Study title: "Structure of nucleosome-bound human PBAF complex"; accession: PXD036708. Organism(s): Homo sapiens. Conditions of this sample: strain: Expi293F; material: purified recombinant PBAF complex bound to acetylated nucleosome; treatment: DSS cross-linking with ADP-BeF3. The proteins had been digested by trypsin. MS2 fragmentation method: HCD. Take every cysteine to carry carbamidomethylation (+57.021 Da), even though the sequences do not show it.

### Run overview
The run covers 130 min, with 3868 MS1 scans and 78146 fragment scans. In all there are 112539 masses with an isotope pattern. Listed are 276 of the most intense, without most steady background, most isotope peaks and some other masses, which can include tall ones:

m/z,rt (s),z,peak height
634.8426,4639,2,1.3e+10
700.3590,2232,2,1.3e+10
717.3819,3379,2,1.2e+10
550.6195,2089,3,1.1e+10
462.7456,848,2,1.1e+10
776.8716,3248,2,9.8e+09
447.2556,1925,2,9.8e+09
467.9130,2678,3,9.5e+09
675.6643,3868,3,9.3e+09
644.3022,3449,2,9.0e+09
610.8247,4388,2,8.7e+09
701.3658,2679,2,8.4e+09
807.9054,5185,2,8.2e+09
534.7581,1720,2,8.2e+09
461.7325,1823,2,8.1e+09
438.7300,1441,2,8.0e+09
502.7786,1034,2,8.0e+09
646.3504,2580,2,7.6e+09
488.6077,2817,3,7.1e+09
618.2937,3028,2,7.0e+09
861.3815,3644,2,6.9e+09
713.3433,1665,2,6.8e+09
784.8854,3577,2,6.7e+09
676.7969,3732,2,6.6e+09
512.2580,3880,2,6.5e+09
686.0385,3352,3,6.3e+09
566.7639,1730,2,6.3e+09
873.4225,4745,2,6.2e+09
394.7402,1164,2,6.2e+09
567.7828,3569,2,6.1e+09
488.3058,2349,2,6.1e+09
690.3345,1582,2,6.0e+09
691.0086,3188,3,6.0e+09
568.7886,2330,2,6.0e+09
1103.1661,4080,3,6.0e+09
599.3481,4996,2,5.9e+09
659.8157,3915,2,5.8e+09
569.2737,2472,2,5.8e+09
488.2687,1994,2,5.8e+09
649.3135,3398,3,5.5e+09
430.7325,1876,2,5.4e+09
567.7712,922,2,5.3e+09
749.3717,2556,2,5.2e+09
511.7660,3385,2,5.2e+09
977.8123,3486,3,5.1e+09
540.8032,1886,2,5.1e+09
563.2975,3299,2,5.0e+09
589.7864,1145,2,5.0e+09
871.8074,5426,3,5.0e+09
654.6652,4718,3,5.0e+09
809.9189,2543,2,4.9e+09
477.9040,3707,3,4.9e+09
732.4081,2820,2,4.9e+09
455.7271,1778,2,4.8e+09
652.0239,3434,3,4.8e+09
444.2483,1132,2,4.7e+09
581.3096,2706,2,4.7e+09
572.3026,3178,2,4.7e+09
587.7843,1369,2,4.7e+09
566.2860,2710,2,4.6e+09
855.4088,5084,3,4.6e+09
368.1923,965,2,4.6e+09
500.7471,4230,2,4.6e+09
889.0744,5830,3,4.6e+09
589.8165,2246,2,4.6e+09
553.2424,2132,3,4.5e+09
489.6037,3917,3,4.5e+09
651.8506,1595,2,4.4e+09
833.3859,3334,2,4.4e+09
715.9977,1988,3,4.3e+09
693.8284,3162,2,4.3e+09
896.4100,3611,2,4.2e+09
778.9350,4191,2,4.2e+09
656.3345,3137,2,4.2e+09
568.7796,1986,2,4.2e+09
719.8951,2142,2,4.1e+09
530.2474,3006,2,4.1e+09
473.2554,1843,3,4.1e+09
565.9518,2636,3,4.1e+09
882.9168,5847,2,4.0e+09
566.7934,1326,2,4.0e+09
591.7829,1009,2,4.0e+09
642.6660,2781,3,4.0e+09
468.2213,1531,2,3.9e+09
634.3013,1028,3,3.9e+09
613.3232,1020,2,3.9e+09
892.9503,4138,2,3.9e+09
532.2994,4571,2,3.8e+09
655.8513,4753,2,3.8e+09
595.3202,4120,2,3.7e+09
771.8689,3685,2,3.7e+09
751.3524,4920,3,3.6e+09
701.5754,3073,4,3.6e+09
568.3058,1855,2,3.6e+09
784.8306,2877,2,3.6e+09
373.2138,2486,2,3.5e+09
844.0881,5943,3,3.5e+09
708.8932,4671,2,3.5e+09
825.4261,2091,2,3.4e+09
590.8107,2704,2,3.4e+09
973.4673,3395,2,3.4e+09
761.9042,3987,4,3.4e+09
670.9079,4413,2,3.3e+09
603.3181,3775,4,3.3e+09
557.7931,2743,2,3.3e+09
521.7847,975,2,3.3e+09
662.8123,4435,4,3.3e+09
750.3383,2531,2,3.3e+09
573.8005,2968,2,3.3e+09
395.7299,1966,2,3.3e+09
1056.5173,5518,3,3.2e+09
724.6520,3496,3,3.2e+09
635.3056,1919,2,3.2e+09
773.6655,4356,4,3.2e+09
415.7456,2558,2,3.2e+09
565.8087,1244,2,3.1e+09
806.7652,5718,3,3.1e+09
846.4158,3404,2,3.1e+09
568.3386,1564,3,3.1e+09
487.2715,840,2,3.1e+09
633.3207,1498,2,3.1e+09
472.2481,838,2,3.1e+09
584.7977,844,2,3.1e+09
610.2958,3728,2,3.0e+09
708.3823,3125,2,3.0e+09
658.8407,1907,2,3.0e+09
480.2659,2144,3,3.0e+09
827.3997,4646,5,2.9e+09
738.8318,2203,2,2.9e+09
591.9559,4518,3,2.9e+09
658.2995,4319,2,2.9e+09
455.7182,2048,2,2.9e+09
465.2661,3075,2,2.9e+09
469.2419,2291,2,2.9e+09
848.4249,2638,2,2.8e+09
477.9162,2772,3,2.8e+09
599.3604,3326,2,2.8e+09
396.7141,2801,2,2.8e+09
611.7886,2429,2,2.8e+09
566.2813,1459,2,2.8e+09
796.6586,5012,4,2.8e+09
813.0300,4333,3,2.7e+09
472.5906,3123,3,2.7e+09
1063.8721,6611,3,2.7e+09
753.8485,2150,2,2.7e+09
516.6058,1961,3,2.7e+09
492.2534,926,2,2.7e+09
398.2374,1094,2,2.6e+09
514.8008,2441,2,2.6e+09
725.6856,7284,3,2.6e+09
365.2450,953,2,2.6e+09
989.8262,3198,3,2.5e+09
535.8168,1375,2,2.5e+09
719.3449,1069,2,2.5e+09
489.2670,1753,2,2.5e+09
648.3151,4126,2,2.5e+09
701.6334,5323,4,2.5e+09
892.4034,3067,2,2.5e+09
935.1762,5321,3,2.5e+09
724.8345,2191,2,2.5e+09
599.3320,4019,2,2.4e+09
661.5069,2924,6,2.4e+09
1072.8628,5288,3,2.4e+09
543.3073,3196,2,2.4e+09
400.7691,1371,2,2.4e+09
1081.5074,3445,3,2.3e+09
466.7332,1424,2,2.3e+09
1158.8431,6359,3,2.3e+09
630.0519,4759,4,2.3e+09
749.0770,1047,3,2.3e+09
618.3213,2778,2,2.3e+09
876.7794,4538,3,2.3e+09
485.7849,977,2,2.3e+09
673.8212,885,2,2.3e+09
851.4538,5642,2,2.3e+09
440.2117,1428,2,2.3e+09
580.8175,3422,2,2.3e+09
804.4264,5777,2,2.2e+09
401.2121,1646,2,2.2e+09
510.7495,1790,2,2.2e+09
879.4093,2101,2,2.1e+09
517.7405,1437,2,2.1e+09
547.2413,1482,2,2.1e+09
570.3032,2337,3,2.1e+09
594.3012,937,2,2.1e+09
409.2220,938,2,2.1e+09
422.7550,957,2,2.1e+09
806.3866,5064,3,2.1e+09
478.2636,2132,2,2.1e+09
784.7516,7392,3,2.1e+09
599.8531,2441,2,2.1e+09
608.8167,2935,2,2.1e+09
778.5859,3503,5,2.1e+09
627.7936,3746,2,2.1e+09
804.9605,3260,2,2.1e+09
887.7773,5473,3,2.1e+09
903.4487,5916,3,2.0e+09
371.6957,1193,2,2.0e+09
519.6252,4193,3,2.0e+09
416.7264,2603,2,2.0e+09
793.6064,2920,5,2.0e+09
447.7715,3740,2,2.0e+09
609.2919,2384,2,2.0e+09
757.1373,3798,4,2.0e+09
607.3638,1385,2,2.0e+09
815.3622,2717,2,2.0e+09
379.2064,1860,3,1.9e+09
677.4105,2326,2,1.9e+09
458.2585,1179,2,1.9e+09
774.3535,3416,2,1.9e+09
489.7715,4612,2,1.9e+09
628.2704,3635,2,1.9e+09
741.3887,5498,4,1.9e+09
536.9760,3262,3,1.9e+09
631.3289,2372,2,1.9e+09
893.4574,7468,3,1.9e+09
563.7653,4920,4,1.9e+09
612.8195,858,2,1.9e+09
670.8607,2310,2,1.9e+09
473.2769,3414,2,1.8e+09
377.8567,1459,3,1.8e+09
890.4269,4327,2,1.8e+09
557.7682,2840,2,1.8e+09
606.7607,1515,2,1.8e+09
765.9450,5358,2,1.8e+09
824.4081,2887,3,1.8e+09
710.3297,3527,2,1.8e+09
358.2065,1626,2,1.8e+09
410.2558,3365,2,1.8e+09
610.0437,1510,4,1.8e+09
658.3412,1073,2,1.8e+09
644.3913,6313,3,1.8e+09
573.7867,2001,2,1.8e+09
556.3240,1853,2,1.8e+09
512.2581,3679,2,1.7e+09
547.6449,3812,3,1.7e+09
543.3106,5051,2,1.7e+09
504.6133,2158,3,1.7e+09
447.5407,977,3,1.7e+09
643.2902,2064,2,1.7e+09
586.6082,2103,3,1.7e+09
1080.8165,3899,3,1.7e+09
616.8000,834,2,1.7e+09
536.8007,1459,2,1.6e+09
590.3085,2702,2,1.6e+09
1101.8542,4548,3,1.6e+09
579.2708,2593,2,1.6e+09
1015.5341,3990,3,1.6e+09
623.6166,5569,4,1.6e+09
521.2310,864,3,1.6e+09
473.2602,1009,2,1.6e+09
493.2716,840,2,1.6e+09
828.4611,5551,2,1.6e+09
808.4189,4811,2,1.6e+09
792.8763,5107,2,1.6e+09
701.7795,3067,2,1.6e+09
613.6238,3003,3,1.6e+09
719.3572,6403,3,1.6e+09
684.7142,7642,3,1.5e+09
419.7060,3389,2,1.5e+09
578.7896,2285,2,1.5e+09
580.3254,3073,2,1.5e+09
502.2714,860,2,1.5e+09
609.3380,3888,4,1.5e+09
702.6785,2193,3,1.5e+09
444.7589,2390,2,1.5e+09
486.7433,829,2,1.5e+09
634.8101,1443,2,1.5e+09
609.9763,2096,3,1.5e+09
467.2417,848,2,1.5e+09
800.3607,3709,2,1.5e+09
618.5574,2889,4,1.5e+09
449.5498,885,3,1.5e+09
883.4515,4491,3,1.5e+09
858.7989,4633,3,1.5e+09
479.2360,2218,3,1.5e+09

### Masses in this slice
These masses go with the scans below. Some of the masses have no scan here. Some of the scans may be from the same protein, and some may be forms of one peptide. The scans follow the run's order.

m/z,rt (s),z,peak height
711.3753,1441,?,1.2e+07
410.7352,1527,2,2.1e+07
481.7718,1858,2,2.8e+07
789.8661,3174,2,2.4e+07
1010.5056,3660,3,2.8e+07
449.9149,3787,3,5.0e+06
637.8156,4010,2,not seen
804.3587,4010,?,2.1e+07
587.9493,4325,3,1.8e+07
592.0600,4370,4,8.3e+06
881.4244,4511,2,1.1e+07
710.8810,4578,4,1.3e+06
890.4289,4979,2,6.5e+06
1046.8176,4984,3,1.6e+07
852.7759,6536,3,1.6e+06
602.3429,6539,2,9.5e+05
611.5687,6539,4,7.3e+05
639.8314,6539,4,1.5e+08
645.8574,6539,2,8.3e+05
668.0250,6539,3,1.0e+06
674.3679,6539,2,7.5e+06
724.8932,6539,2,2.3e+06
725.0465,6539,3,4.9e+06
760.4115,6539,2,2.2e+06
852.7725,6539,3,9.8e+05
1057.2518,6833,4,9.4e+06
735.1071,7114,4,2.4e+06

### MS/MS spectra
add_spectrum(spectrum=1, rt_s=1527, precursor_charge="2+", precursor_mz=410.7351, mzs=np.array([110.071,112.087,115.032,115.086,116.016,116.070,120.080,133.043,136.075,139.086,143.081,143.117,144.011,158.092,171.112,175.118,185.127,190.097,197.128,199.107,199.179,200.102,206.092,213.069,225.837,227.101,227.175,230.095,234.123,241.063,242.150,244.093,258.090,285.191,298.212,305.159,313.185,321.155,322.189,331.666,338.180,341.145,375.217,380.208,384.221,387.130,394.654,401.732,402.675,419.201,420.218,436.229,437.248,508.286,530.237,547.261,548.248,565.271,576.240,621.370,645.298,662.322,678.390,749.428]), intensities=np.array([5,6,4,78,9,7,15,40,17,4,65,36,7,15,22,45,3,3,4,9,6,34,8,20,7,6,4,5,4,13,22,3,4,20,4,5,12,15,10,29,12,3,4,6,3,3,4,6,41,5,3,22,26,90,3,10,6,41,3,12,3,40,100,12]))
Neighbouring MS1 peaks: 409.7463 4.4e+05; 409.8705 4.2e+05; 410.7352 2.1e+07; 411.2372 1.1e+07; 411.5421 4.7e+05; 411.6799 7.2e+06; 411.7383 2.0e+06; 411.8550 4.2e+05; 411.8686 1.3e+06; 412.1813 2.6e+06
Peptide: AAGLAVYR
Certainty: 0.99
Other candidates: -
Source protein: SWI/SNF complex subunit SMARCC1 (SMARCC1, Q92922)
Fragment annotation:
ion	m/z
R-NH3 immonium	112.087
a2+	115.086
Y immonium	136.075
b2+	143.081
int. GL-CO	143.117
y1-NH3+	158.092
int. GL	171.112
y1+	175.118
int. LA	185.127
b3+	200.102
int. AGL	242.150
a4+	285.191
b4+	313.185
y2-NH3+	321.155
y2+	338.180
y7++	375.217
b5+	384.221
p-H2O++	401.732
y3-NH3+	420.218
y3+	437.248
y4+	508.286
y5+	621.370
y6+	678.390
y7+	749.428

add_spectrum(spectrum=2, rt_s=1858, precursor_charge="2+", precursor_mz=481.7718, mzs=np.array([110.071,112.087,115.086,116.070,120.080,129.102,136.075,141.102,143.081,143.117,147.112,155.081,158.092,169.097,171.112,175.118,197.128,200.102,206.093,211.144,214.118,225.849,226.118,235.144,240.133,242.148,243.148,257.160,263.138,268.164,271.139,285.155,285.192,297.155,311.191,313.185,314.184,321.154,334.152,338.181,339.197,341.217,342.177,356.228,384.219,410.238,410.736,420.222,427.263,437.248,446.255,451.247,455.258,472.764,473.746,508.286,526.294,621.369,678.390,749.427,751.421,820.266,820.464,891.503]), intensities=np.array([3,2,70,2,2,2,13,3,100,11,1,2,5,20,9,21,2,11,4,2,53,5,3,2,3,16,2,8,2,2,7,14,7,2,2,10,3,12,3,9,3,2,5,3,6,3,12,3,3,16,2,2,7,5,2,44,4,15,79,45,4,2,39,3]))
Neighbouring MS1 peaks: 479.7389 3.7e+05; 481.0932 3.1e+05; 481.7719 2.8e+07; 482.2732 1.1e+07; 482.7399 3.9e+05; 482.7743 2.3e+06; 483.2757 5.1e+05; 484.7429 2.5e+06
Against scan 1, the neutral mass is about 142.07 Da heavier. Shared peaks include that scan's b2+, y1+, y2+, y3+, y4+, y5+, y6+ and y7+. Moved by the same mass, divided by the ion's charge: that scan's b3+ to 342.177 (b5+ here), b4+ to 455.258 (b6+ here), b5+ to 526.294 (b7+ here), y7++ to 446.255 (y9++ here).
Peptide: AAAAGLAVYR
Certainty: 0.99
Other candidates: -
Source protein: SWI/SNF complex subunit SMARCC1 (SMARCC1, Q92922)
Fragment annotation:
ion	m/z
R-NH3 immonium	112.087
a2+	115.086
Y immonium	136.075
b2+	143.081
int. GL-CO	143.117
y1-NH3+	158.092
int. GL	171.112
y1+	175.118
int. AAG	200.102
b3+	214.118
int. VY-CO	235.144
int. AGL	242.148
a4+	257.160
int. VY	263.138
int. AAAG	271.139
b4+	285.155
y5++	311.191
int. AAGL	313.185
a5+	314.184
y2-NH3+	321.154
y2+	338.181
int. GLAV	341.217
b5+	342.177
y8++	410.736
y3-NH3+	420.222
a6+	427.263
y3+	437.248
y9++	446.255
b6+	455.258
p-H2O++	472.764
y4+	508.286
b7+	526.294
y5+	621.369
y6+	678.390
y7+	749.427
y8+	820.464
y9+	891.503

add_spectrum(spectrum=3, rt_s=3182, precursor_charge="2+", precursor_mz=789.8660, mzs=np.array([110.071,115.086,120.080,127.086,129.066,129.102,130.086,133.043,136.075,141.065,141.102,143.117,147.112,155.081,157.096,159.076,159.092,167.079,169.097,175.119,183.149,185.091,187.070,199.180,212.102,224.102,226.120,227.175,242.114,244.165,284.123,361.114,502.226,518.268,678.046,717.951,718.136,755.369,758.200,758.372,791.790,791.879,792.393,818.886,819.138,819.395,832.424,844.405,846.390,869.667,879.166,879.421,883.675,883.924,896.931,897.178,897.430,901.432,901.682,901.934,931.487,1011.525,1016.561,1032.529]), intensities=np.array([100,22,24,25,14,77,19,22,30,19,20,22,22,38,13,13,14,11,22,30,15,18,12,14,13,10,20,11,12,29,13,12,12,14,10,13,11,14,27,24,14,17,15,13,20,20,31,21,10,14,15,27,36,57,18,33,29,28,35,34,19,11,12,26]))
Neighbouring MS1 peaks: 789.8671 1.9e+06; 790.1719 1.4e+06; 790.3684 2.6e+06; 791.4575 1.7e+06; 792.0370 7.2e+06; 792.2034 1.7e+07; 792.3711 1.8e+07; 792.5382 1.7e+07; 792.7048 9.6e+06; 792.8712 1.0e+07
Peptide: EACWTVSNITAGNR
Certainty: 0.90
Other candidates: -
Source protein: Importin subunit alpha-6 (KPNA5, O15131)
Fragment annotation:
ion	m/z
C(cam) immonium	133.043
W immonium	159.092
y1+	175.119
b3+	361.114
y5+	518.268
y8+	832.424
y9+	931.487
y10+	1032.529

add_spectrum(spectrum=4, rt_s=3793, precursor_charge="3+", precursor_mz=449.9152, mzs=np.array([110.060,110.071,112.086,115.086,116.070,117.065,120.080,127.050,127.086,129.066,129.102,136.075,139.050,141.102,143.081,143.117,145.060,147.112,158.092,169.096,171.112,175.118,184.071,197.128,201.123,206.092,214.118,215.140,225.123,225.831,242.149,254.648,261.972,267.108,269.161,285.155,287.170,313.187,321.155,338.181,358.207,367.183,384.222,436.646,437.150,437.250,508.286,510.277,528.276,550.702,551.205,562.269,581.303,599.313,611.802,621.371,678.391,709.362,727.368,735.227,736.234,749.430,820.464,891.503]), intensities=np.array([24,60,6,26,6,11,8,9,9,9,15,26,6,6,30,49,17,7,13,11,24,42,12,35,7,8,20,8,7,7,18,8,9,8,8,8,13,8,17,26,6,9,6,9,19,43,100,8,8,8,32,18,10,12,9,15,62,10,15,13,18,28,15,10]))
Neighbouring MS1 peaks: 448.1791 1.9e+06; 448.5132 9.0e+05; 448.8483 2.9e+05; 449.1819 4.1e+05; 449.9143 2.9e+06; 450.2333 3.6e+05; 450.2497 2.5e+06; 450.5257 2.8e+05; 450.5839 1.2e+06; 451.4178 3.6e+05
Compared with scan 2, the neutral mass is about 385.19 Da heavier. Shared peaks include scan 2's y2+, y3+, y4+, y5+, y6+, y7+, y8+ and y9+. Shifted by that mass: that scan's b2+ to 528.276 (b7+ here), b3+ to 599.313 (b8+ here), b5+ to 727.368 (b10+ here).
Peptide: GSGIAAAAAGLAVYR
Certainty: 0.99
Other candidates: -
Source protein: SWI/SNF complex subunit SMARCC1 (SMARCC1, Q92922)
Fragment annotation:
ion	m/z
R-NH3 immonium	112.086
int. AA-CO	115.086
a2+	117.065
b2-H2O+	127.050
int. AG	129.066
Y immonium	136.075
int. AA	143.081
int. GI-CO	143.117
b2+	145.060
y1-NH3+	158.092
int. GI	171.112
y1+	175.118
b3-H2O+	184.071
int. AAA	214.118
int. GIA	242.149
y4++	254.648
int. AAAA	285.155
int. GIAA	313.187
y2-NH3+	321.155
y2+	338.181
y3+	437.250
y4+	508.286
b7+	528.276
b8-H2O+	581.303
b8+	599.313
y5+	621.371
y6+	678.391
b10-H2O+	709.362
b10+	727.368
y7+	749.430
y8+	820.464
y9+	891.503

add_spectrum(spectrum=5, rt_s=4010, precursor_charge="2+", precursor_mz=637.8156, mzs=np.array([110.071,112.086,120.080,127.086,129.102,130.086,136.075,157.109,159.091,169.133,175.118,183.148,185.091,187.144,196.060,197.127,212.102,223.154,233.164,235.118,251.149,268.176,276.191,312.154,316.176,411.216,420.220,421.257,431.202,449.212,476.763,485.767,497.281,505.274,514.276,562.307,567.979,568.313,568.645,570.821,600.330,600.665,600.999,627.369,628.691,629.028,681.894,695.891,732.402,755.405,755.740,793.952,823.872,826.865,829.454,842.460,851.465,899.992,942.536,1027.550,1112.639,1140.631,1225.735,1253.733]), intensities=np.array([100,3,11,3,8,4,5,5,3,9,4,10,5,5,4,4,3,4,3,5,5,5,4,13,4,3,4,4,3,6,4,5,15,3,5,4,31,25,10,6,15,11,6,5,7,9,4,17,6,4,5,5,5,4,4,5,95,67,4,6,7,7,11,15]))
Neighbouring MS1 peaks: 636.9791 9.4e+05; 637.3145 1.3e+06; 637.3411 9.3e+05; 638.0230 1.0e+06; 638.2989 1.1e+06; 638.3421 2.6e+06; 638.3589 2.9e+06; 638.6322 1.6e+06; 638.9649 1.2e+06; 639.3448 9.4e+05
Peptide: unknown

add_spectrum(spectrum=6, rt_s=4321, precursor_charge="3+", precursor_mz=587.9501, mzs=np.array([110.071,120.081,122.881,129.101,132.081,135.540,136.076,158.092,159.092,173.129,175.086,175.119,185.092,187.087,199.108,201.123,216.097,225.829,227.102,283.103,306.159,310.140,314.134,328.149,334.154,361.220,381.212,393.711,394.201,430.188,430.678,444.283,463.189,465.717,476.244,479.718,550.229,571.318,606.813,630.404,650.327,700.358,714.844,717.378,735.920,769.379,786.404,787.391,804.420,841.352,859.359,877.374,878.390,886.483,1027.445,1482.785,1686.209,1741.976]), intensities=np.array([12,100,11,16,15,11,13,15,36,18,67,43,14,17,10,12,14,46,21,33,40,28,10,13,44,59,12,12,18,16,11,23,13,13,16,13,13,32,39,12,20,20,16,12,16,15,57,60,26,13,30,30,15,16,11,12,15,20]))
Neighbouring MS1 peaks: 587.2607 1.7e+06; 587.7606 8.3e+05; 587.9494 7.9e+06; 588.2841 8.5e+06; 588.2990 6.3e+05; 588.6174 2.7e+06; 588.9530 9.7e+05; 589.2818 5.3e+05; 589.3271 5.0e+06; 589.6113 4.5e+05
Peptide: FWESPETVS(-18.01)QLDSVR
Certainty: 0.55
Other candidates: FWESPET(-18.01)VSQLDSVR (0.20); FWESPE(-18.01)TVSQLDSVR (0.10)
Source protein: SWI/SNF complex subunit SMARCC1 (SMARCC1, Q92922)
Fragment annotation (first sequence):
ion	m/z
F immonium	120.081
y1-NH3+	158.092
W immonium	159.092
int. TV-CO	173.129
y1+	175.119
int. SP	185.092
int. PE-CO	199.108
int. TV	201.123
int. PE	227.102
a2+	306.159
int. PET-H2O	310.140
int. ESP	314.134
int. PET	328.149
b2+	334.154
y3+	361.220
y7++	393.711
b3+	463.189
y4+	476.244
b4+	550.229
y5-H2O+	571.318
y11++	606.813
y12++	650.327
y6-NH3+	700.358
y13++	714.844
y6+	717.378
y7-NH3+	769.379
y7+	786.404
b7-H2O+	859.359
b7+	877.374
b9-H2O+	1027.445

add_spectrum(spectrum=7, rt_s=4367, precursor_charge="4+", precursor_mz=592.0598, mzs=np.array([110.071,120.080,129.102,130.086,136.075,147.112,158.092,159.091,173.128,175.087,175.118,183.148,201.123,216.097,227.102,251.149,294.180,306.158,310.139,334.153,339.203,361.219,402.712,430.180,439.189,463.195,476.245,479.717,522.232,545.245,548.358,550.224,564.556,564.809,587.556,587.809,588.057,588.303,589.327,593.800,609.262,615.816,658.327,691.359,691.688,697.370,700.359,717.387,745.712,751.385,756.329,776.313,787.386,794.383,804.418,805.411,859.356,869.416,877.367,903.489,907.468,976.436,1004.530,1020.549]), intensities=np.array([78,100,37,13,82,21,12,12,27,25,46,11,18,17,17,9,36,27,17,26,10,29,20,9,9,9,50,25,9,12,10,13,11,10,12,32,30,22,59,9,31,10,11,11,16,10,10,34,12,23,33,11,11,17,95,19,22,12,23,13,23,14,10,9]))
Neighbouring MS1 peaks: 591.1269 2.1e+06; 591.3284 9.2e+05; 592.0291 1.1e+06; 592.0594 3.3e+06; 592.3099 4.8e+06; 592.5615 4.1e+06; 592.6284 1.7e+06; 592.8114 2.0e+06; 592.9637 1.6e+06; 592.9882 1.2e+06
Peptide: FWESPETVSQLDSVRVWLGK as its M+2 isotope
Certainty: 0.60
Other candidates: -
Source protein: SWI/SNF complex subunit SMARCC1 (SMARCC1, Q92922), if the peptide is right
Fragment annotation:
ion	m/z
F immonium	120.080
y1-H2O+	129.102
y1-NH3+	130.086
y1+	147.112
W immonium	159.091
a2+	306.158
b2+	334.153
b3+	463.195
a4+	522.232
b4+	550.224
b6+	776.313
b7-H2O+	859.356
b7+	877.367
b8+	976.436

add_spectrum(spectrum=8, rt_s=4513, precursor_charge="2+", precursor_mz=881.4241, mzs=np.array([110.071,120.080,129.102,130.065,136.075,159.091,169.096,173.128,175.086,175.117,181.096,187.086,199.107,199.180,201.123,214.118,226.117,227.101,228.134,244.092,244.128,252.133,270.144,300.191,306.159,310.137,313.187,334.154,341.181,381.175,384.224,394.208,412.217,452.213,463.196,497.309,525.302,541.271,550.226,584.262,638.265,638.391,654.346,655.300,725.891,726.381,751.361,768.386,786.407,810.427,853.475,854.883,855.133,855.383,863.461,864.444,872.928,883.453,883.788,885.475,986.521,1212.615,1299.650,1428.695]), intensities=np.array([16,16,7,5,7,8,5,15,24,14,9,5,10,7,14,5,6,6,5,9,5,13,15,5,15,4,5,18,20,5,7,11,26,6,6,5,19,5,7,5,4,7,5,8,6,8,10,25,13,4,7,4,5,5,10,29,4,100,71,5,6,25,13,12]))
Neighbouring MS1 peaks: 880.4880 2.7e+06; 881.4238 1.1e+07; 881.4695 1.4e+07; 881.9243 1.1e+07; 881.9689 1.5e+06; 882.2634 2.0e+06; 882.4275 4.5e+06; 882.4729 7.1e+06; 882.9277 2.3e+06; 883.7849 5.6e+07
Peptide: FWESPETVSQLD(-18.01)SVR
Certainty: 0.35
Other candidates: FWESPETVSQLDS(-18.01)VR (0.25); FWESPETVS(-18.01)QLDSVR (0.25)
Source protein: SWI/SNF complex subunit SMARCC1 (SMARCC1, Q92922)
Fragment annotation (first sequence):
ion	m/z
F immonium	120.080
W immonium	159.091
y1+	175.117
a2+	306.159
b2+	334.154
b3+	463.196
b4+	550.226
y7+	786.407
y8+	885.475
y9+	986.521
y11+	1212.615
y12+	1299.650
y13+	1428.695

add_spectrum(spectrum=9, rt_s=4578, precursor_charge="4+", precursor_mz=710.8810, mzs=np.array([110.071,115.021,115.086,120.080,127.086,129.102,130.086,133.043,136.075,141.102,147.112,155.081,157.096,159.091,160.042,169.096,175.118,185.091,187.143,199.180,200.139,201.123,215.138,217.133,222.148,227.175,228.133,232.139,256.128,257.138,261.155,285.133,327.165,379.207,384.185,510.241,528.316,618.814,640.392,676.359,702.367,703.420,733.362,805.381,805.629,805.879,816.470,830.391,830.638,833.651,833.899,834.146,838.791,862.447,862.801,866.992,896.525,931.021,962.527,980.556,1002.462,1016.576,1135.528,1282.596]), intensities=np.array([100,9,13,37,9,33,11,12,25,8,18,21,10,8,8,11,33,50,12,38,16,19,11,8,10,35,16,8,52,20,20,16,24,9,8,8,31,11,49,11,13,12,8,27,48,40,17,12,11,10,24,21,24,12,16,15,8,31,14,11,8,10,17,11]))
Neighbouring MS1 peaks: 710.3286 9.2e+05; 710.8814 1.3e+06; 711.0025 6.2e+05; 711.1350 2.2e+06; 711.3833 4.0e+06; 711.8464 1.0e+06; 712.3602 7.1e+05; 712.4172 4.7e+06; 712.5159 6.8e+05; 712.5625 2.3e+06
Peptide: (+42.01)-AAAAGGGGPGTAVGATGSGIAAAAAGLAVYRRK
Certainty: 0.90
Other candidates: -
Source protein: SWI/SNF complex subunit SMARCC1 (SMARCC1, Q92922)
Fragment annotation:
ion	m/z
y1-H2O+	129.102
y1-NH3+	130.086
Y immonium	136.075
y1+	147.112
a2+	157.096
b2+	185.091
a3+	228.133
b3+	256.128
b4+	327.165
b5+	384.185
y17++	816.470
y29+++	838.791
y18++	866.992
y20++	931.021
y21++	980.556

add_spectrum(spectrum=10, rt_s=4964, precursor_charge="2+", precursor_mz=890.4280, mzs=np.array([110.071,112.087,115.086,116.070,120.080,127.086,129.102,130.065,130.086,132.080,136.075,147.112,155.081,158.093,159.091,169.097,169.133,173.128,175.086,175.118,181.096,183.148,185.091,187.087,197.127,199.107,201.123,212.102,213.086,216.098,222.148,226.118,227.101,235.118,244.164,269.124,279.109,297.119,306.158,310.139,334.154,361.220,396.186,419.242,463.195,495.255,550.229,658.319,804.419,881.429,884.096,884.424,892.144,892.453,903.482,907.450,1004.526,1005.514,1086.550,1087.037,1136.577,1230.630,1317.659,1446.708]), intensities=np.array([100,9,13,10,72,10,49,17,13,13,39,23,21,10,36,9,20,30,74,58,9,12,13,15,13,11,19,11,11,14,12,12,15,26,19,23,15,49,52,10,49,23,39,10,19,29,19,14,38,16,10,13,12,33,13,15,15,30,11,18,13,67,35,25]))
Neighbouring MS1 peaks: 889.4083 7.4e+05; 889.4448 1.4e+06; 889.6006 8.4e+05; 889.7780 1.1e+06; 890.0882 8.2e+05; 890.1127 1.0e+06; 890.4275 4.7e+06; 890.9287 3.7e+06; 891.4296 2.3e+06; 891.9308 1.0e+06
Peptide: FWESPETVSQLDSVR
Certainty: 0.99
Other candidates: -
Source protein: SWI/SNF complex subunit SMARCC1 (SMARCC1, Q92922)
Fragment annotation:
ion	m/z
R-NH3 immonium	112.087
F immonium	120.080
y1-NH3+	158.093
W immonium	159.091
y1+	175.118
a2+	306.158
b2+	334.154
y3+	361.220
b3+	463.195
b4+	550.229
y7+	804.419
p-H2O++	881.429
y8+	903.482
y9+	1004.526
y11+	1230.630
y12+	1317.659
y13+	1446.708

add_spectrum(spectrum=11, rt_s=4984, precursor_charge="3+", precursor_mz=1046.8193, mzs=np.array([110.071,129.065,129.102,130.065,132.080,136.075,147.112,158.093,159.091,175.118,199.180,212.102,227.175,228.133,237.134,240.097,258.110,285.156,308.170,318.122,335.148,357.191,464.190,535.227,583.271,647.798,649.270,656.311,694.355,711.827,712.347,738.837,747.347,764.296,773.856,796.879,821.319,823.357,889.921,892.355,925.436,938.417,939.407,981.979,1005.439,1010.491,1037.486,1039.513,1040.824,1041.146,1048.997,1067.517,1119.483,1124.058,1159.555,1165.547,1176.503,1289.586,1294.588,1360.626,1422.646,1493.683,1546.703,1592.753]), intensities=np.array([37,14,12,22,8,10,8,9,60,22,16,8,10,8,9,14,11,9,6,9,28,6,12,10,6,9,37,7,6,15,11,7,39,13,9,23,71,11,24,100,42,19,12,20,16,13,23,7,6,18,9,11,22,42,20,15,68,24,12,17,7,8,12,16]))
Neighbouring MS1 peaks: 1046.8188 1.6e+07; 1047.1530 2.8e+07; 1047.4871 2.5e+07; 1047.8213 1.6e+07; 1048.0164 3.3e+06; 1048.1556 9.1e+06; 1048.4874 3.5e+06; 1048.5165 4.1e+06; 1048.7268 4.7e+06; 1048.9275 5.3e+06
Peptide: LLNSEHEDVQEQAVWALGNIAGDNAECR
Certainty: 0.99
Other candidates: -
Source protein: Importin subunit alpha-6 (KPNA5, O15131)
Fragment annotation:
ion	m/z
H immonium	110.071
int. AG	129.065
y1-NH3+	158.093
W immonium	159.091
y1+	175.118
a2+	199.180
b2+	227.175
int. LN	228.133
int. LGN	285.156
y2-NH3+	318.122
y2+	335.148
int. AVW	357.191
y3+	464.190
y4+	535.227
b10++	583.271
b11++	647.798
y5+	649.270
b6+	694.355
b12++	711.827
b13-NH3++	738.837
b13++	747.347
y6+	764.296
y14++	773.856
b14++	796.879
y7+	821.319
b15++	889.921
y8+	892.355
b16++	925.436
b8+	938.417
b17++	981.979
y9+	1005.439
b18++	1010.491
b9+	1037.486
p-H2O+++	1040.824
p-NH3+++	1041.146
b19++	1067.517
y10+	1119.483
b20++	1124.058
b10+	1165.547
y11+	1176.503
y12+	1289.586
b11+	1294.588
y13+	1360.626
b12+	1422.646
b13+	1493.683
y14+	1546.703
b14+	1592.753

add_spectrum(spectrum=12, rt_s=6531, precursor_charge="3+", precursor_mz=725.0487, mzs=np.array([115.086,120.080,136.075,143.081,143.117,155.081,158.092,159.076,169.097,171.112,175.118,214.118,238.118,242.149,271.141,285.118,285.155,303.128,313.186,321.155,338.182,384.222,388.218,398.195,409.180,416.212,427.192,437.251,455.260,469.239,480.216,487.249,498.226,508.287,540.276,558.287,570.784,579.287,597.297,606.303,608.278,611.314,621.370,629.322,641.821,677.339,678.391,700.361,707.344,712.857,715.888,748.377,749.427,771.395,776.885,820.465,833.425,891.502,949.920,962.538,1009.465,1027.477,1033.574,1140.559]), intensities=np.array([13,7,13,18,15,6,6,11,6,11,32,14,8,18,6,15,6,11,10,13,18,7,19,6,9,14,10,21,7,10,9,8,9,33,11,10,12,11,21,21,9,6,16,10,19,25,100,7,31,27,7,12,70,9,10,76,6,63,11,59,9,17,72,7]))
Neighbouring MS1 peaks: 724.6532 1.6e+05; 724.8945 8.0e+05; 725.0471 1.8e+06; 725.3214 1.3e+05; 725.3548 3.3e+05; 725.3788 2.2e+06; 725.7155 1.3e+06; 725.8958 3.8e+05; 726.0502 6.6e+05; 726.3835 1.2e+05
Relative to scan 4, this peptide measures about 825.40 Da heavier. The peaks in common include scan 4's y2+, y3+, y4+, y5+, y6+, y7+, y8+ and y9+.
Peptide: GGGPGTAVGATGSGIAAAAAGLAVYR
Certainty: 0.99
Other candidates: -
Source protein: SWI/SNF complex subunit SMARCC1 (SMARCC1, Q92922)
Fragment annotation:
ion	m/z
int. AA-CO	115.086
Y immonium	136.075
int. AA	143.081
int. AV-CO	143.117
int. GP	155.081
y1-NH3+	158.092
int. GT	159.076
int. AV	171.112
y1+	175.118
int. AAA	214.118
int. GIA	242.149
int. AAAG	271.141
int. AAAA	285.155
int. TGSG	303.128
int. GIAA	313.186
y2-NH3+	321.155
y2+	338.182
b6-H2O+	409.180
b6+	427.192
y3+	437.251
b7-H2O+	480.216
b7+	498.226
y4+	508.287
b8-H2O+	579.287
b8+	597.297
y5+	621.370
y6+	678.391
b10-H2O+	707.344
y16-H2O++	715.888
y7+	749.427
y8+	820.465
y9+	891.502
y10+	962.538
b14-H2O+	1009.465
b14+	1027.477
y11+	1033.574
b15+	1140.559

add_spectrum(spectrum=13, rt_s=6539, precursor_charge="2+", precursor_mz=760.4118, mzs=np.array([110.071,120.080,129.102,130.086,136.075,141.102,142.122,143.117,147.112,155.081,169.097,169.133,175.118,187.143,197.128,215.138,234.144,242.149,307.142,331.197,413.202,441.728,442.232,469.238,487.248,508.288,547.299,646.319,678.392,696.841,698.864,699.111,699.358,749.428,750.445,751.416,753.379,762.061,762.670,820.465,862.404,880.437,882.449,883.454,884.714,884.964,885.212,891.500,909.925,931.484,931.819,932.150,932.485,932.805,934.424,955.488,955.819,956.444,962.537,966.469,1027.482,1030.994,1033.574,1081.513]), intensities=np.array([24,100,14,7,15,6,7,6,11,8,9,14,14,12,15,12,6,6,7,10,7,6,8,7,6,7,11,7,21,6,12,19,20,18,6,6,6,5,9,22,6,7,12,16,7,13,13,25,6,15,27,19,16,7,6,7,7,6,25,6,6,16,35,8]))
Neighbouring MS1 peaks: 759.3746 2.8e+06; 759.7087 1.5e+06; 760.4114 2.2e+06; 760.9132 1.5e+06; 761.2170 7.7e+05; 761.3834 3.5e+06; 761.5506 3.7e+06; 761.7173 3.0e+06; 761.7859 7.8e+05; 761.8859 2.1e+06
Against scan 4, the neutral mass is about 172.09 Da heavier. Recurring here: that scan's y1+, y4+, y6+, y7+, y8+ and y9+.
Peptide: ATGSGIAAAAAGLAVYR
Certainty: 0.99
Other candidates: -
Source protein: SWI/SNF complex subunit SMARCC1 (SMARCC1, Q92922)
Fragment annotation:
ion	m/z
Y immonium	136.075
b2-H2O+	155.081
y1+	175.118
int. GIA	242.149
b6-H2O+	469.238
b6+	487.248
y4+	508.288
y6+	678.392
y7+	749.428
b10-H2O+	753.379
y8+	820.465
y9+	891.500
y10+	962.537
y11+	1033.574

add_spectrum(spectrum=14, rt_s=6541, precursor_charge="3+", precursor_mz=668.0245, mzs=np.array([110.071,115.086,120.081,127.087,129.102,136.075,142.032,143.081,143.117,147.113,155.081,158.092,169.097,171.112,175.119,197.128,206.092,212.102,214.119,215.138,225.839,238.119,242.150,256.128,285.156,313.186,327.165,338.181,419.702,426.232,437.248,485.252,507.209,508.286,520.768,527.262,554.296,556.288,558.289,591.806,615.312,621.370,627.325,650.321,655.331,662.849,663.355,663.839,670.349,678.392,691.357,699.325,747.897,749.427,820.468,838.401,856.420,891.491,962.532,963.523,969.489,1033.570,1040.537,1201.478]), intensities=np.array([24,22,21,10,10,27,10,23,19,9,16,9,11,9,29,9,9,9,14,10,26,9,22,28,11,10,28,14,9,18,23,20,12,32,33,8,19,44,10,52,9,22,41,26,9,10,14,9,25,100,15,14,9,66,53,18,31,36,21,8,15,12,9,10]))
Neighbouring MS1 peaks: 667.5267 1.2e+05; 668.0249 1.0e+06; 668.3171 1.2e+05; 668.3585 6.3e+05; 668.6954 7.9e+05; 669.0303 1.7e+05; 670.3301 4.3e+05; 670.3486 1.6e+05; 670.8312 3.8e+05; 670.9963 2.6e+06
Against scan 12, this peptide measures about 171.07 Da lighter. The two peak together, so the shorter may have broken off the longer in the ion source. Recurring here: scan 12's y4+, y5+, y6+, y7+, y8+, y9+, y10+ and y11+. Shifted by that mass: that scan's b6+ to 256.128 (b3+ here), b8+ to 426.232 (b5+ here), b14+ to 856.420 (b11+ here), b15+ to 969.489 (b12+ here).
Peptide: PGTAVGATGSGIAAAAAGLAVYR
Certainty: 0.99
Other candidates: -
Source protein: SWI/SNF complex subunit SMARCC1 (SMARCC1, Q92922)
Fragment annotation:
ion	m/z
int. AA-CO	115.086
a2+	127.087
Y immonium	136.075
int. AA	143.081
int. AV-CO	143.117
b2+	155.081
y1-NH3+	158.092
int. AV	171.112
y1+	175.119
int. AAA	214.119
b3-H2O+	238.119
int. GIA	242.150
b3+	256.128
int. AAAA	285.156
int. GIAA	313.186
b4+	327.165
y2+	338.181
b5+	426.232
y3+	437.248
y4+	508.286
b7+	554.296
y5+	621.370
b8+	655.331
y6+	678.392
y7+	749.427
y8+	820.468
b11-H2O+	838.401
b11+	856.420
y9+	891.491
y10+	962.532
b12+	969.489
y11+	1033.570
b13+	1040.537

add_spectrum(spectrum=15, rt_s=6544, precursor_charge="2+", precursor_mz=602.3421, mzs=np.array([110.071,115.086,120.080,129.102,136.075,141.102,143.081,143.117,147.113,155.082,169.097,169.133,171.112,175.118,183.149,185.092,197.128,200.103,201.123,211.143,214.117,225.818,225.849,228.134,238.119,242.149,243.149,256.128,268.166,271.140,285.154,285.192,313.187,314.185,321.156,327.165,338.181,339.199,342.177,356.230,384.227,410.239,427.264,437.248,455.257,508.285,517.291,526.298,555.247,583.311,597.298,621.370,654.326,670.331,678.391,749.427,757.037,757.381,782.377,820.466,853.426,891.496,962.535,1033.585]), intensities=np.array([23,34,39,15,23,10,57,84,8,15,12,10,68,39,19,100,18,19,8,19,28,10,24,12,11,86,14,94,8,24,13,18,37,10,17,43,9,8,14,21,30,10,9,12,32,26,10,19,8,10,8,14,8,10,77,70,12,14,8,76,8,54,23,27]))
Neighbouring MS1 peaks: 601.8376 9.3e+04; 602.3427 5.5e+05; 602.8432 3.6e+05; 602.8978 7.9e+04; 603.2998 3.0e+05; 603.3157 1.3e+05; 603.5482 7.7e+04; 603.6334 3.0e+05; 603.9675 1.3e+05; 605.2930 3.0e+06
Against scan 4, the neutral mass is about 144.05 Da lighter. The peaks in common include scan 4's y2+, y3+, y4+, y5+, y6+, y7+, y8+ and y9+. Moved by the same mass: that scan's b7+ to 384.227 (b5+ here), b8+ to 455.257 (b6+ here), b10+ to 583.311 (b8+ here).
Peptide: GIAAAAAGLAVYR
Certainty: 0.99
Other candidates: -
Source protein: SWI/SNF complex subunit SMARCC1 (SMARCC1, Q92922)
Fragment annotation:
ion	m/z
int. AA-CO	115.086
Y immonium	136.075
int. AA	143.081
a2+	143.117
b2+	171.112
y1+	175.118
int. AAG	200.103
int. AAA	214.117
b3+	242.149
int. AAAG	271.140
int. AAAA	285.154
a4+	285.192
b4+	313.187
y2-NH3+	321.156
y2+	338.181
a5+	356.230
b5+	384.227
a6+	427.264
y3+	437.248
b6+	455.257
y4+	508.285
y11++	517.291
b7+	526.298
b8+	583.311
y5+	621.370
y6+	678.391
y7+	749.427
y8+	820.466
y9+	891.496
y10+	962.535
y11+	1033.585

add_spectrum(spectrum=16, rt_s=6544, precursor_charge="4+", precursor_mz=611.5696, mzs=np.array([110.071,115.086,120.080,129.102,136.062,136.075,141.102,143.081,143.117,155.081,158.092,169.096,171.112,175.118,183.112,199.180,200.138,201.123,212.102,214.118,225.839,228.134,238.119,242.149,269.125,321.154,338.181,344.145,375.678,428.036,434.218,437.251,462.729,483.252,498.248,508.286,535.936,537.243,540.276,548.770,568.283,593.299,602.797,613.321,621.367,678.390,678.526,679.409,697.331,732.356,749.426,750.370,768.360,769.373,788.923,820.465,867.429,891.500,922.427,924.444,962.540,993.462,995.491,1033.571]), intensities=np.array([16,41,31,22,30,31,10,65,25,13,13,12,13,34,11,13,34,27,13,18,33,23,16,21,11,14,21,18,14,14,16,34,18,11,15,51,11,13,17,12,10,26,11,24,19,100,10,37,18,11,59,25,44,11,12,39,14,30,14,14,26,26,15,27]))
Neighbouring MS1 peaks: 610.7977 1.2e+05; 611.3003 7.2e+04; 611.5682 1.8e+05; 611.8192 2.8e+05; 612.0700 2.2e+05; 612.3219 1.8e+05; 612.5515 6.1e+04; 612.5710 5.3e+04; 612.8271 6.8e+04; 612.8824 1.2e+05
Against scan 12, the neutral mass is about 270.13 Da heavier. The two peak together, so the shorter may have broken off the longer in the ion source. Recurring here: scan 12's y4+, y5+, y6+, y7+, y8+, y9+, y10+ and y11+. Moved by the same mass: that scan's b6+ to 697.331 (b10+ here), b7+ to 768.360 (b11+ here), b8+ to 867.429 (b12+ here).
Peptide: AAAGGGGPGTAVGATGSGIAAAAAGLAVYR
Certainty: 0.99
Other candidates: -
Source protein: SWI/SNF complex subunit SMARCC1 (SMARCC1, Q92922)
Fragment annotation:
ion	m/z
a2+	115.086
Y immonium	136.075
b2+	143.081
int. AV-CO	143.117
int. GP	155.081
y1-NH3+	158.092
int. AV	171.112
y1+	175.118
int. GGP	212.102
b3+	214.118
int. AVG	228.134
int. GIA	242.149
int. GGGP	269.125
y2-NH3+	321.154
y2+	338.181
y3+	437.251
int. PGTAVG	483.252
y4+	508.286
y5+	621.367
y6+	678.390
b10+	697.331
y7+	749.426
b11+	768.360
y18++	788.923
y8+	820.465
b12+	867.429
y9+	891.500
b13+	924.444
y10+	962.540
b14+	995.491
y11+	1033.571

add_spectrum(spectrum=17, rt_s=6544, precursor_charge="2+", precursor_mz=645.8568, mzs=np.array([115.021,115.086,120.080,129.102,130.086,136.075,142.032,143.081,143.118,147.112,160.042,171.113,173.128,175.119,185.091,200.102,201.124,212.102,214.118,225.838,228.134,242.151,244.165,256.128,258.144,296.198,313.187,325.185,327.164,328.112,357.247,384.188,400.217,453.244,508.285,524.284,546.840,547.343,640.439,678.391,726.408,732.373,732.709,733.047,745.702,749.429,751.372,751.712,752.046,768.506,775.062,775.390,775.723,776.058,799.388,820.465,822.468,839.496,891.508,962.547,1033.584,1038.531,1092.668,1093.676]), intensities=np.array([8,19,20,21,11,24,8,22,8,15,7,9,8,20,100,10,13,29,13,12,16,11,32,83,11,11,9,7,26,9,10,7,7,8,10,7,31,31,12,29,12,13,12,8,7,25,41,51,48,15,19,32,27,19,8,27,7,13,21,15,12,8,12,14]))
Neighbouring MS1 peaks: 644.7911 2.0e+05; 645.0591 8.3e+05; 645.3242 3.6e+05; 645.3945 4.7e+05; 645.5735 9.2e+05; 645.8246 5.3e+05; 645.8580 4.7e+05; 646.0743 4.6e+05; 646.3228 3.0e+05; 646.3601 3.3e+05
Against scan 4, this peptide measures about 57.02 Da lighter. The peaks in common include that scan's y1+, y4+, y6+, y7+, y8+ and y9+.
Peptide: SGIAAAAAGLAVYR
Certainty: 0.99
Other candidates: -
Source protein: SWI/SNF complex subunit SMARCC1 (SMARCC1, Q92922)
Fragment annotation:
ion	m/z
Y immonium	136.075
y1+	175.119
b3+	258.144
b5+	400.217
b6-H2O+	453.244
y4+	508.285
b7-H2O+	524.284
y6+	678.391
y7+	749.429
y8+	820.465
y9+	891.508
y10+	962.547
y11+	1033.584

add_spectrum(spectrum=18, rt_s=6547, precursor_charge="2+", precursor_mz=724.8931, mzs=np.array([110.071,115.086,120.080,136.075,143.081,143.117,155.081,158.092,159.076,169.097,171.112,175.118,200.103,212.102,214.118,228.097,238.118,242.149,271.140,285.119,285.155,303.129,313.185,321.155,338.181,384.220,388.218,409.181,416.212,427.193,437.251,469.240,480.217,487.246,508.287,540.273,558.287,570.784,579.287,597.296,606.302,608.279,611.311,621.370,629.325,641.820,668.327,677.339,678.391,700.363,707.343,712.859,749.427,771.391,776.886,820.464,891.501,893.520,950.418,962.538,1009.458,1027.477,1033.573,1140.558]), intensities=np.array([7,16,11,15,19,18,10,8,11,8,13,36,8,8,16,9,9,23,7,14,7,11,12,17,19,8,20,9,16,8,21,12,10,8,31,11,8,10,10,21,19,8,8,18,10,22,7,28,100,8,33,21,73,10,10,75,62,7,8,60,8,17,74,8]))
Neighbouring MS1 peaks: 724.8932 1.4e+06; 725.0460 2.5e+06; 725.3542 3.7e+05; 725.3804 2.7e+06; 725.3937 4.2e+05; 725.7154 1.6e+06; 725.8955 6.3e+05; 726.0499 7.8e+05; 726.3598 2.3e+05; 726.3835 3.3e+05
Relative to scan 13, this peptide measures about 71.04 Da lighter. The two peak together, so the shorter may have broken off the longer in the ion source. Recurring here: that scan's y1+, y4+, y6+, y7+, y8+, y9+, y10+ and y11+. Moved by the same mass: scan 13's b6+ to 416.212 (b5+ here).
Peptide: TGSGIAAAAAGLAVYR
Certainty: 0.99
Other candidates: -
Source protein: SWI/SNF complex subunit SMARCC1 (SMARCC1, Q92922)
Fragment annotation:
ion	m/z
int. AA-CO	115.086
Y immonium	136.075
int. AA	143.081
int. GI-CO	143.117
y1-NH3+	158.092
b2+	159.076
int. GI	171.112
y1+	175.118
int. AAG	200.103
int. AAA	214.118
b3-H2O+	228.097
int. GIA	242.149
int. AAAG	271.140
b4-H2O+	285.119
int. AAAA	285.155
b4+	303.129
int. GIAA	313.185
y2-NH3+	321.155
y2+	338.181
a5+	388.218
b5+	416.212
y3+	437.251
b6-H2O+	469.240
b6+	487.246
y4+	508.287
b7-H2O+	540.273
b7+	558.287
b8-H2O+	611.311
y5+	621.370
b8+	629.325
y6+	678.391
b9+	700.363
y7+	749.427
b10+	771.391
y8+	820.464
y9+	891.501
y10+	962.538
y11+	1033.573

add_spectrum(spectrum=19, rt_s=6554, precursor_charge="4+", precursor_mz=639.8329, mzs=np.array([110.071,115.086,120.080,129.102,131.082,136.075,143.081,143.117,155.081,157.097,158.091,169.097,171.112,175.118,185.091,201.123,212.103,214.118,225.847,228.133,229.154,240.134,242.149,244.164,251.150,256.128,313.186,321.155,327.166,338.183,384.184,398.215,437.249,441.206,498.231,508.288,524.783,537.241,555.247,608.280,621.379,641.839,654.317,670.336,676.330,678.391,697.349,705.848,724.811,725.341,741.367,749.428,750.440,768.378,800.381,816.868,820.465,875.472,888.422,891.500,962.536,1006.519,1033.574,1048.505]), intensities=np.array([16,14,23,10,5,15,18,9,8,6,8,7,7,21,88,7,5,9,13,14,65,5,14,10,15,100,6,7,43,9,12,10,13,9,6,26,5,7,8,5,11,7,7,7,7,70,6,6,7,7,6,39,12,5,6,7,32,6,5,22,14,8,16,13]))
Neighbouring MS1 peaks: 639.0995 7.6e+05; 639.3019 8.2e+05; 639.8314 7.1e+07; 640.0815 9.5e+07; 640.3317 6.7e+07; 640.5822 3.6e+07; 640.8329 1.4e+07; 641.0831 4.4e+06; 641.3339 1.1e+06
Compared with scan 9, this peptide measures about 284.19 Da lighter. The peaks in common include that scan's b2+, b3+, b4+ and b5+.
Peptide: (+42.01)-AAAAGGGGPGTAVGATGSGIAAAAAGLAVYR
Certainty: 0.99
Other candidates: -
Source protein: SWI/SNF complex subunit SMARCC1 (SMARCC1, Q92922)
Fragment annotation:
ion	m/z
int. AA-CO	115.086
Y immonium	136.075
int. AA	143.081
int. AV-CO	143.117
int. GP	155.081
a2+	157.097
y1-NH3+	158.091
int. AV	171.112
y1+	175.118
b2+	185.091
int. GGP	212.103
int. AAA	214.118
a3+	228.133
int. GIA	242.149
b3+	256.128
int. GIAA	313.186
y2-NH3+	321.155
b4+	327.166
y2+	338.183
b5+	384.184
y3+	437.249
b6+	441.206
b7+	498.231
y4+	508.288
b8-H2O+	537.241
b8+	555.247
y6+	678.391
y7+	749.428
y8+	820.465
y9+	891.500
y10+	962.536
y11+	1033.574

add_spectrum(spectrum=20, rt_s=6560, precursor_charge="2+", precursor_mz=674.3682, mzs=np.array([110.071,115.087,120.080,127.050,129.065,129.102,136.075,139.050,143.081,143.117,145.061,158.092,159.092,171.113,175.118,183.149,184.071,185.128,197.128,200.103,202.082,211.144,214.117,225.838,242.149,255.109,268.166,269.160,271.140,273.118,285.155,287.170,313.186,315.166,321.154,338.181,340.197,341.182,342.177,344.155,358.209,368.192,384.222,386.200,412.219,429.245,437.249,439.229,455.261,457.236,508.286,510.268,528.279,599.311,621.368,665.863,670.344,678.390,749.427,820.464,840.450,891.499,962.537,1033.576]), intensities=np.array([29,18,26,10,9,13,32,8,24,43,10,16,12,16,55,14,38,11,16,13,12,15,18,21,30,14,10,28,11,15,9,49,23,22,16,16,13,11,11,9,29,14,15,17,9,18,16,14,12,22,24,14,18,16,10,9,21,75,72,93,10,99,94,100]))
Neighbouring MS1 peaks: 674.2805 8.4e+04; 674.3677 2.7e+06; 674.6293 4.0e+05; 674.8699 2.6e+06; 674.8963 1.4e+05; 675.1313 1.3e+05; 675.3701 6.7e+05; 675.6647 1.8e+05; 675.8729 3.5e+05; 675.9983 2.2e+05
Same neutral mass as scan 4, in a different charge state, but 46 min later. Recurring here: that scan's y2+, y3+, y4+, y5+, y6+, y7+, y8+ and y9+.
Peptide: GSGIAAAAAGLAVYR
Certainty: 0.99
Other candidates: -
Source protein: SWI/SNF complex subunit SMARCC1 (SMARCC1, Q92922)
Fragment annotation:
ion	m/z
int. AA-CO	115.087
b2-H2O+	127.050
int. AG	129.065
Y immonium	136.075
int. AA	143.081
int. GI-CO	143.117
b2+	145.061
y1-NH3+	158.092
int. GI	171.113
y1+	175.118
b3-H2O+	184.071
int. IA	185.128
int. AAG	200.103
b3+	202.082
int. AAA	214.117
int. GIA	242.149
int. AAAG	271.140
int. AAAA	285.155
a4+	287.170
int. GIAA	313.186
b4+	315.166
y2-NH3+	321.154
y2+	338.181
a5+	358.209
b5-H2O+	368.192
b5+	386.200
a6+	429.245
y3+	437.249
b6-H2O+	439.229
b6+	457.236
y4+	508.286
b7-H2O+	510.268
b7+	528.279
b8+	599.311
y5+	621.368
p-NH3++	665.863
b9+	670.344
y6+	678.390
y7+	749.427
y8+	820.464
b11+	840.450
y9+	891.499
y10+	962.537
y11+	1033.576

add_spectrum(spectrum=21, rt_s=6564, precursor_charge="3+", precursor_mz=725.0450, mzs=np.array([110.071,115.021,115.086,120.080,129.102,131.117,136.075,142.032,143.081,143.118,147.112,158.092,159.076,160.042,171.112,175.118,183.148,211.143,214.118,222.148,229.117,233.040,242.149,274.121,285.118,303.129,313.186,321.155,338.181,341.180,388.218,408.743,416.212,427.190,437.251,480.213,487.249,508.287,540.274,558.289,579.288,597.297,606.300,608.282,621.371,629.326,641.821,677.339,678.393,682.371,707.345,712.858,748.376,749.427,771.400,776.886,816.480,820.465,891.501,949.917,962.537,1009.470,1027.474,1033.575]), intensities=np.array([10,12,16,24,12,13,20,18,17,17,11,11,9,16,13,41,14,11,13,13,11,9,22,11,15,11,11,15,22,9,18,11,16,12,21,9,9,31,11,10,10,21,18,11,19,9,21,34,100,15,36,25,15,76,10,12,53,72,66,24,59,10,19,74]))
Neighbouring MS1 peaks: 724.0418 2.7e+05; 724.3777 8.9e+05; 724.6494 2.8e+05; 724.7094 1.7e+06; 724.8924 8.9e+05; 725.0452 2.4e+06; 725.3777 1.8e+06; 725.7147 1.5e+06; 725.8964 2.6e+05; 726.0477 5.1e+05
The same precursor as scan 12. Recurring here: scan 12's y4+, y5+, y6+, y7+, y8+, y9+, y10+ and y11+.
Peptide: GGGPGTAVGATGSGIAAAAAGLAVYR
Certainty: 0.99
Other candidates: -
Source protein: SWI/SNF complex subunit SMARCC1 (SMARCC1, Q92922)
Fragment annotation:
ion	m/z
int. AA-CO	115.086
Y immonium	136.075
int. AA	143.081
int. AV-CO	143.118
y1-NH3+	158.092
int. GT	159.076
int. AV	171.112
y1+	175.118
int. AAA	214.118
int. GIA	242.149
int. TGSG	303.129
int. GIAA	313.186
y2-NH3+	321.155
y2+	338.181
b6+	427.190
y3+	437.251
y4+	508.287
b8-H2O+	579.288
b8+	597.297
y5+	621.371
y6+	678.393
b10-H2O+	707.345
y7+	749.427
y8+	820.465
y9+	891.501
y10+	962.537
b14-H2O+	1009.470
b14+	1027.474
y11+	1033.575

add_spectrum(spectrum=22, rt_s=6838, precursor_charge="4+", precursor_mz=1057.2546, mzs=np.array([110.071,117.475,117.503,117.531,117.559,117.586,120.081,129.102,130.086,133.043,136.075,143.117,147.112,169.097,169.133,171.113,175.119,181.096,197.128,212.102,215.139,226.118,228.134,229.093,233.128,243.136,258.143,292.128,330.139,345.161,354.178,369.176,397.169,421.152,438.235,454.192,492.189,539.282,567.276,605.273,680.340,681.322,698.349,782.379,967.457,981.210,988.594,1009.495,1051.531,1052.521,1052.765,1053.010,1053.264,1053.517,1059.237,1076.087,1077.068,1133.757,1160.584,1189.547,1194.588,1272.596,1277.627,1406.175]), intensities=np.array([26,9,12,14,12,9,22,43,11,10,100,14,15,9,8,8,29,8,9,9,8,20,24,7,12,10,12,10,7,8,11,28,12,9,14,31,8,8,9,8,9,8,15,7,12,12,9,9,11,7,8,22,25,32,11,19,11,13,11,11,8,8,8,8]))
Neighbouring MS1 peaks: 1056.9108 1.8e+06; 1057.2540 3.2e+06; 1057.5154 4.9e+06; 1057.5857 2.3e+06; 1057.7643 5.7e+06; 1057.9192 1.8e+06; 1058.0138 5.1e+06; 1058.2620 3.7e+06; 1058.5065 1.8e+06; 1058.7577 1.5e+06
Peptide: QN(+0.98)GIGINPYCALIEEAYGLDKIEFLQSHENQEIYQK
Certainty: 0.60
Other candidates: -
Source protein: Importin subunit alpha-6 (KPNA5, O15131), if the peptide is right
Fragment annotation:
ion	m/z
H immonium	110.071
F immonium	120.081
y1-H2O+	129.102
y1-NH3+	130.086
C(cam) immonium	133.043
Y immonium	136.075
y1+	147.112
int. GIG	228.134
y2-NH3+	258.143
int. AYG	292.128
int. CAL	345.161
b4-NH3+	397.169
int. PYC	421.152
y3+	438.235
b5-NH3+	454.192
int. PYCA	492.189
b6-NH3+	567.276
int. PYCAL	605.273
b7-H2O+	680.340
b7-NH3+	681.322
b7+	698.349
p-H2O++++	1052.765
p-NH3++++	1053.010
p-NH3++++ isotope	1053.264
p-NH3++++ 2nd isotope	1053.517
b11+	1189.547
y23++	1406.175

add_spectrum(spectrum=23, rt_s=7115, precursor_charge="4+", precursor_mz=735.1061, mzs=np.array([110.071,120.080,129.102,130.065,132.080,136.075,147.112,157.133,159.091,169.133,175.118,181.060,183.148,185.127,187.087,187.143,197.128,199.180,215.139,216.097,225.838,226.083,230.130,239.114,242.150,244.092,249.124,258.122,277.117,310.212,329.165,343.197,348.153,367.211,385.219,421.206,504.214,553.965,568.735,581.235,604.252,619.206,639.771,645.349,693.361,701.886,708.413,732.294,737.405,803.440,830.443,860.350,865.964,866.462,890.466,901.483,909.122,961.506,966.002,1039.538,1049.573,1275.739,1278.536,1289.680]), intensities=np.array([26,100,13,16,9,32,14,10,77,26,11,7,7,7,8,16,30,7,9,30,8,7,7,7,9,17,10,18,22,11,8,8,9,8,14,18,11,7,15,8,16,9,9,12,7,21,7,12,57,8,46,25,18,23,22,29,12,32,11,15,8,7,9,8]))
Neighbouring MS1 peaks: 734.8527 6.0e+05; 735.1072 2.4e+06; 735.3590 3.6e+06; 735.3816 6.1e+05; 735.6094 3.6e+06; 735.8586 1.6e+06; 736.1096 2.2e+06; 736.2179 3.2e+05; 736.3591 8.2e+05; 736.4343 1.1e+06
Peptide: NENCTLQFEAAWALTNIASGTFLHTK
Certainty: 0.99
Other candidates: -
Source protein: Importin subunit alpha-6 (KPNA5, O15131)
Fragment annotation:
ion	m/z
H immonium	110.071
F immonium	120.080
y1-H2O+	129.102
y1+	147.112
int. AL-CO	157.133
W immonium	159.091
int. AL	185.127
int. TL-CO	187.143
int. TL-H2O	197.128
int. TL	215.139
a2+	216.097
b2-H2O+	226.083
int. AW-CO	230.130
int. HT	239.114
int. LQ	242.150
b2+	244.092
int. TF	249.124
int. AW	258.122
int. FE	277.117
int. TLQ	343.197
int. FEA	348.153
y3-H2O+	367.211
y3+	385.219
y15+++	553.965
y12++	645.349
y19+++	693.361
y13++	701.886
b6+	732.294
y14++	737.405
y7+	803.440
y15++	830.443
b7+	860.350
y16++	865.964
y16++ isotope	866.462
y8+	890.466
y17++	901.483
y9+	961.506
y18++	966.002
y19++	1039.538
b11+	1278.536
y12+	1289.680

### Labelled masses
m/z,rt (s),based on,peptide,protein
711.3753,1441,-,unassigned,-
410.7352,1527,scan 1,AAGLAVYR,SMARCC1
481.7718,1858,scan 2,AAAAGLAVYR,SMARCC1
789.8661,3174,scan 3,EACWTVSNITAGNR,KPNA5
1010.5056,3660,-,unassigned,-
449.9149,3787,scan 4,GSGIAAAAAGLAVYR,SMARCC1
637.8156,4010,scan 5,unassigned,-
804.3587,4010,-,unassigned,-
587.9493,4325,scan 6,FWESPETVS(-18.01)QLDSVR (site uncertain),SMARCC1
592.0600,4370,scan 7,FWESPETVSQLDSVRVWLGK as its M+2 isotope (uncertain),"SMARCC1, if the peptide is right"
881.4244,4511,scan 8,FWESPETVSQLD(-18.01)SVR (site uncertain),SMARCC1
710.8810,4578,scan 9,(+42.01)-AAAAGGGGPGTAVGATGSGIAAAAAGLAVYRRK,SMARCC1
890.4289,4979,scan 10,FWESPETVSQLDSVR,SMARCC1
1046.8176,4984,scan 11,LLNSEHEDVQEQAVWALGNIAGDNAECR,KPNA5
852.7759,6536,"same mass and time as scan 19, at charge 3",(+42.01)-AAAAGGGGPGTAVGATGSGIAAAAAGLAVYR,SMARCC1
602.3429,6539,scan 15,GIAAAAAGLAVYR,SMARCC1
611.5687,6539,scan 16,AAAGGGGPGTAVGATGSGIAAAAAGLAVYR,SMARCC1
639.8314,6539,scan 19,(+42.01)-AAAAGGGGPGTAVGATGSGIAAAAAGLAVYR,SMARCC1
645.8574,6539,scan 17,SGIAAAAAGLAVYR,SMARCC1
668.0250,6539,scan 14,PGTAVGATGSGIAAAAAGLAVYR,SMARCC1
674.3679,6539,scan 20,GSGIAAAAAGLAVYR,SMARCC1
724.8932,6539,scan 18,TGSGIAAAAAGLAVYR,SMARCC1
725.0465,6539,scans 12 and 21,GGGPGTAVGATGSGIAAAAAGLAVYR,SMARCC1
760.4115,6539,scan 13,ATGSGIAAAAAGLAVYR,SMARCC1
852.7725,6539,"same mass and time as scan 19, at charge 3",(+42.01)-AAAAGGGGPGTAVGATGSGIAAAAAGLAVYR,SMARCC1
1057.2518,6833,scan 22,QN(+0.98)GIGINPYCALIEEAYGLDKIEFLQSHENQEIYQK (uncertain),"KPNA5, if the peptide is right"
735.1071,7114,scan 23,NENCTLQFEAAWALTNIASGTFLHTK,KPNA5

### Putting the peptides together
- Scans 1, 2, 4, 6, 8, 9, 10, 12, 13, 14, 15, 16, 17, 18, 19, 20 and 21: 13 peptides of SWI/SNF complex subunit SMARCC1 (SMARCC1, Q92922). These scans cover residues 2-34 and 42-56 of its 1105 residues. Scan 7 may belong here too.
- Scans 3, 11 and 23: 3 peptides of Importin subunit alpha-6 (KPNA5, O15131). These scans cover residues 139-164, 178-205 and 358-371 of its 539 residues. Scan 22 may belong here too.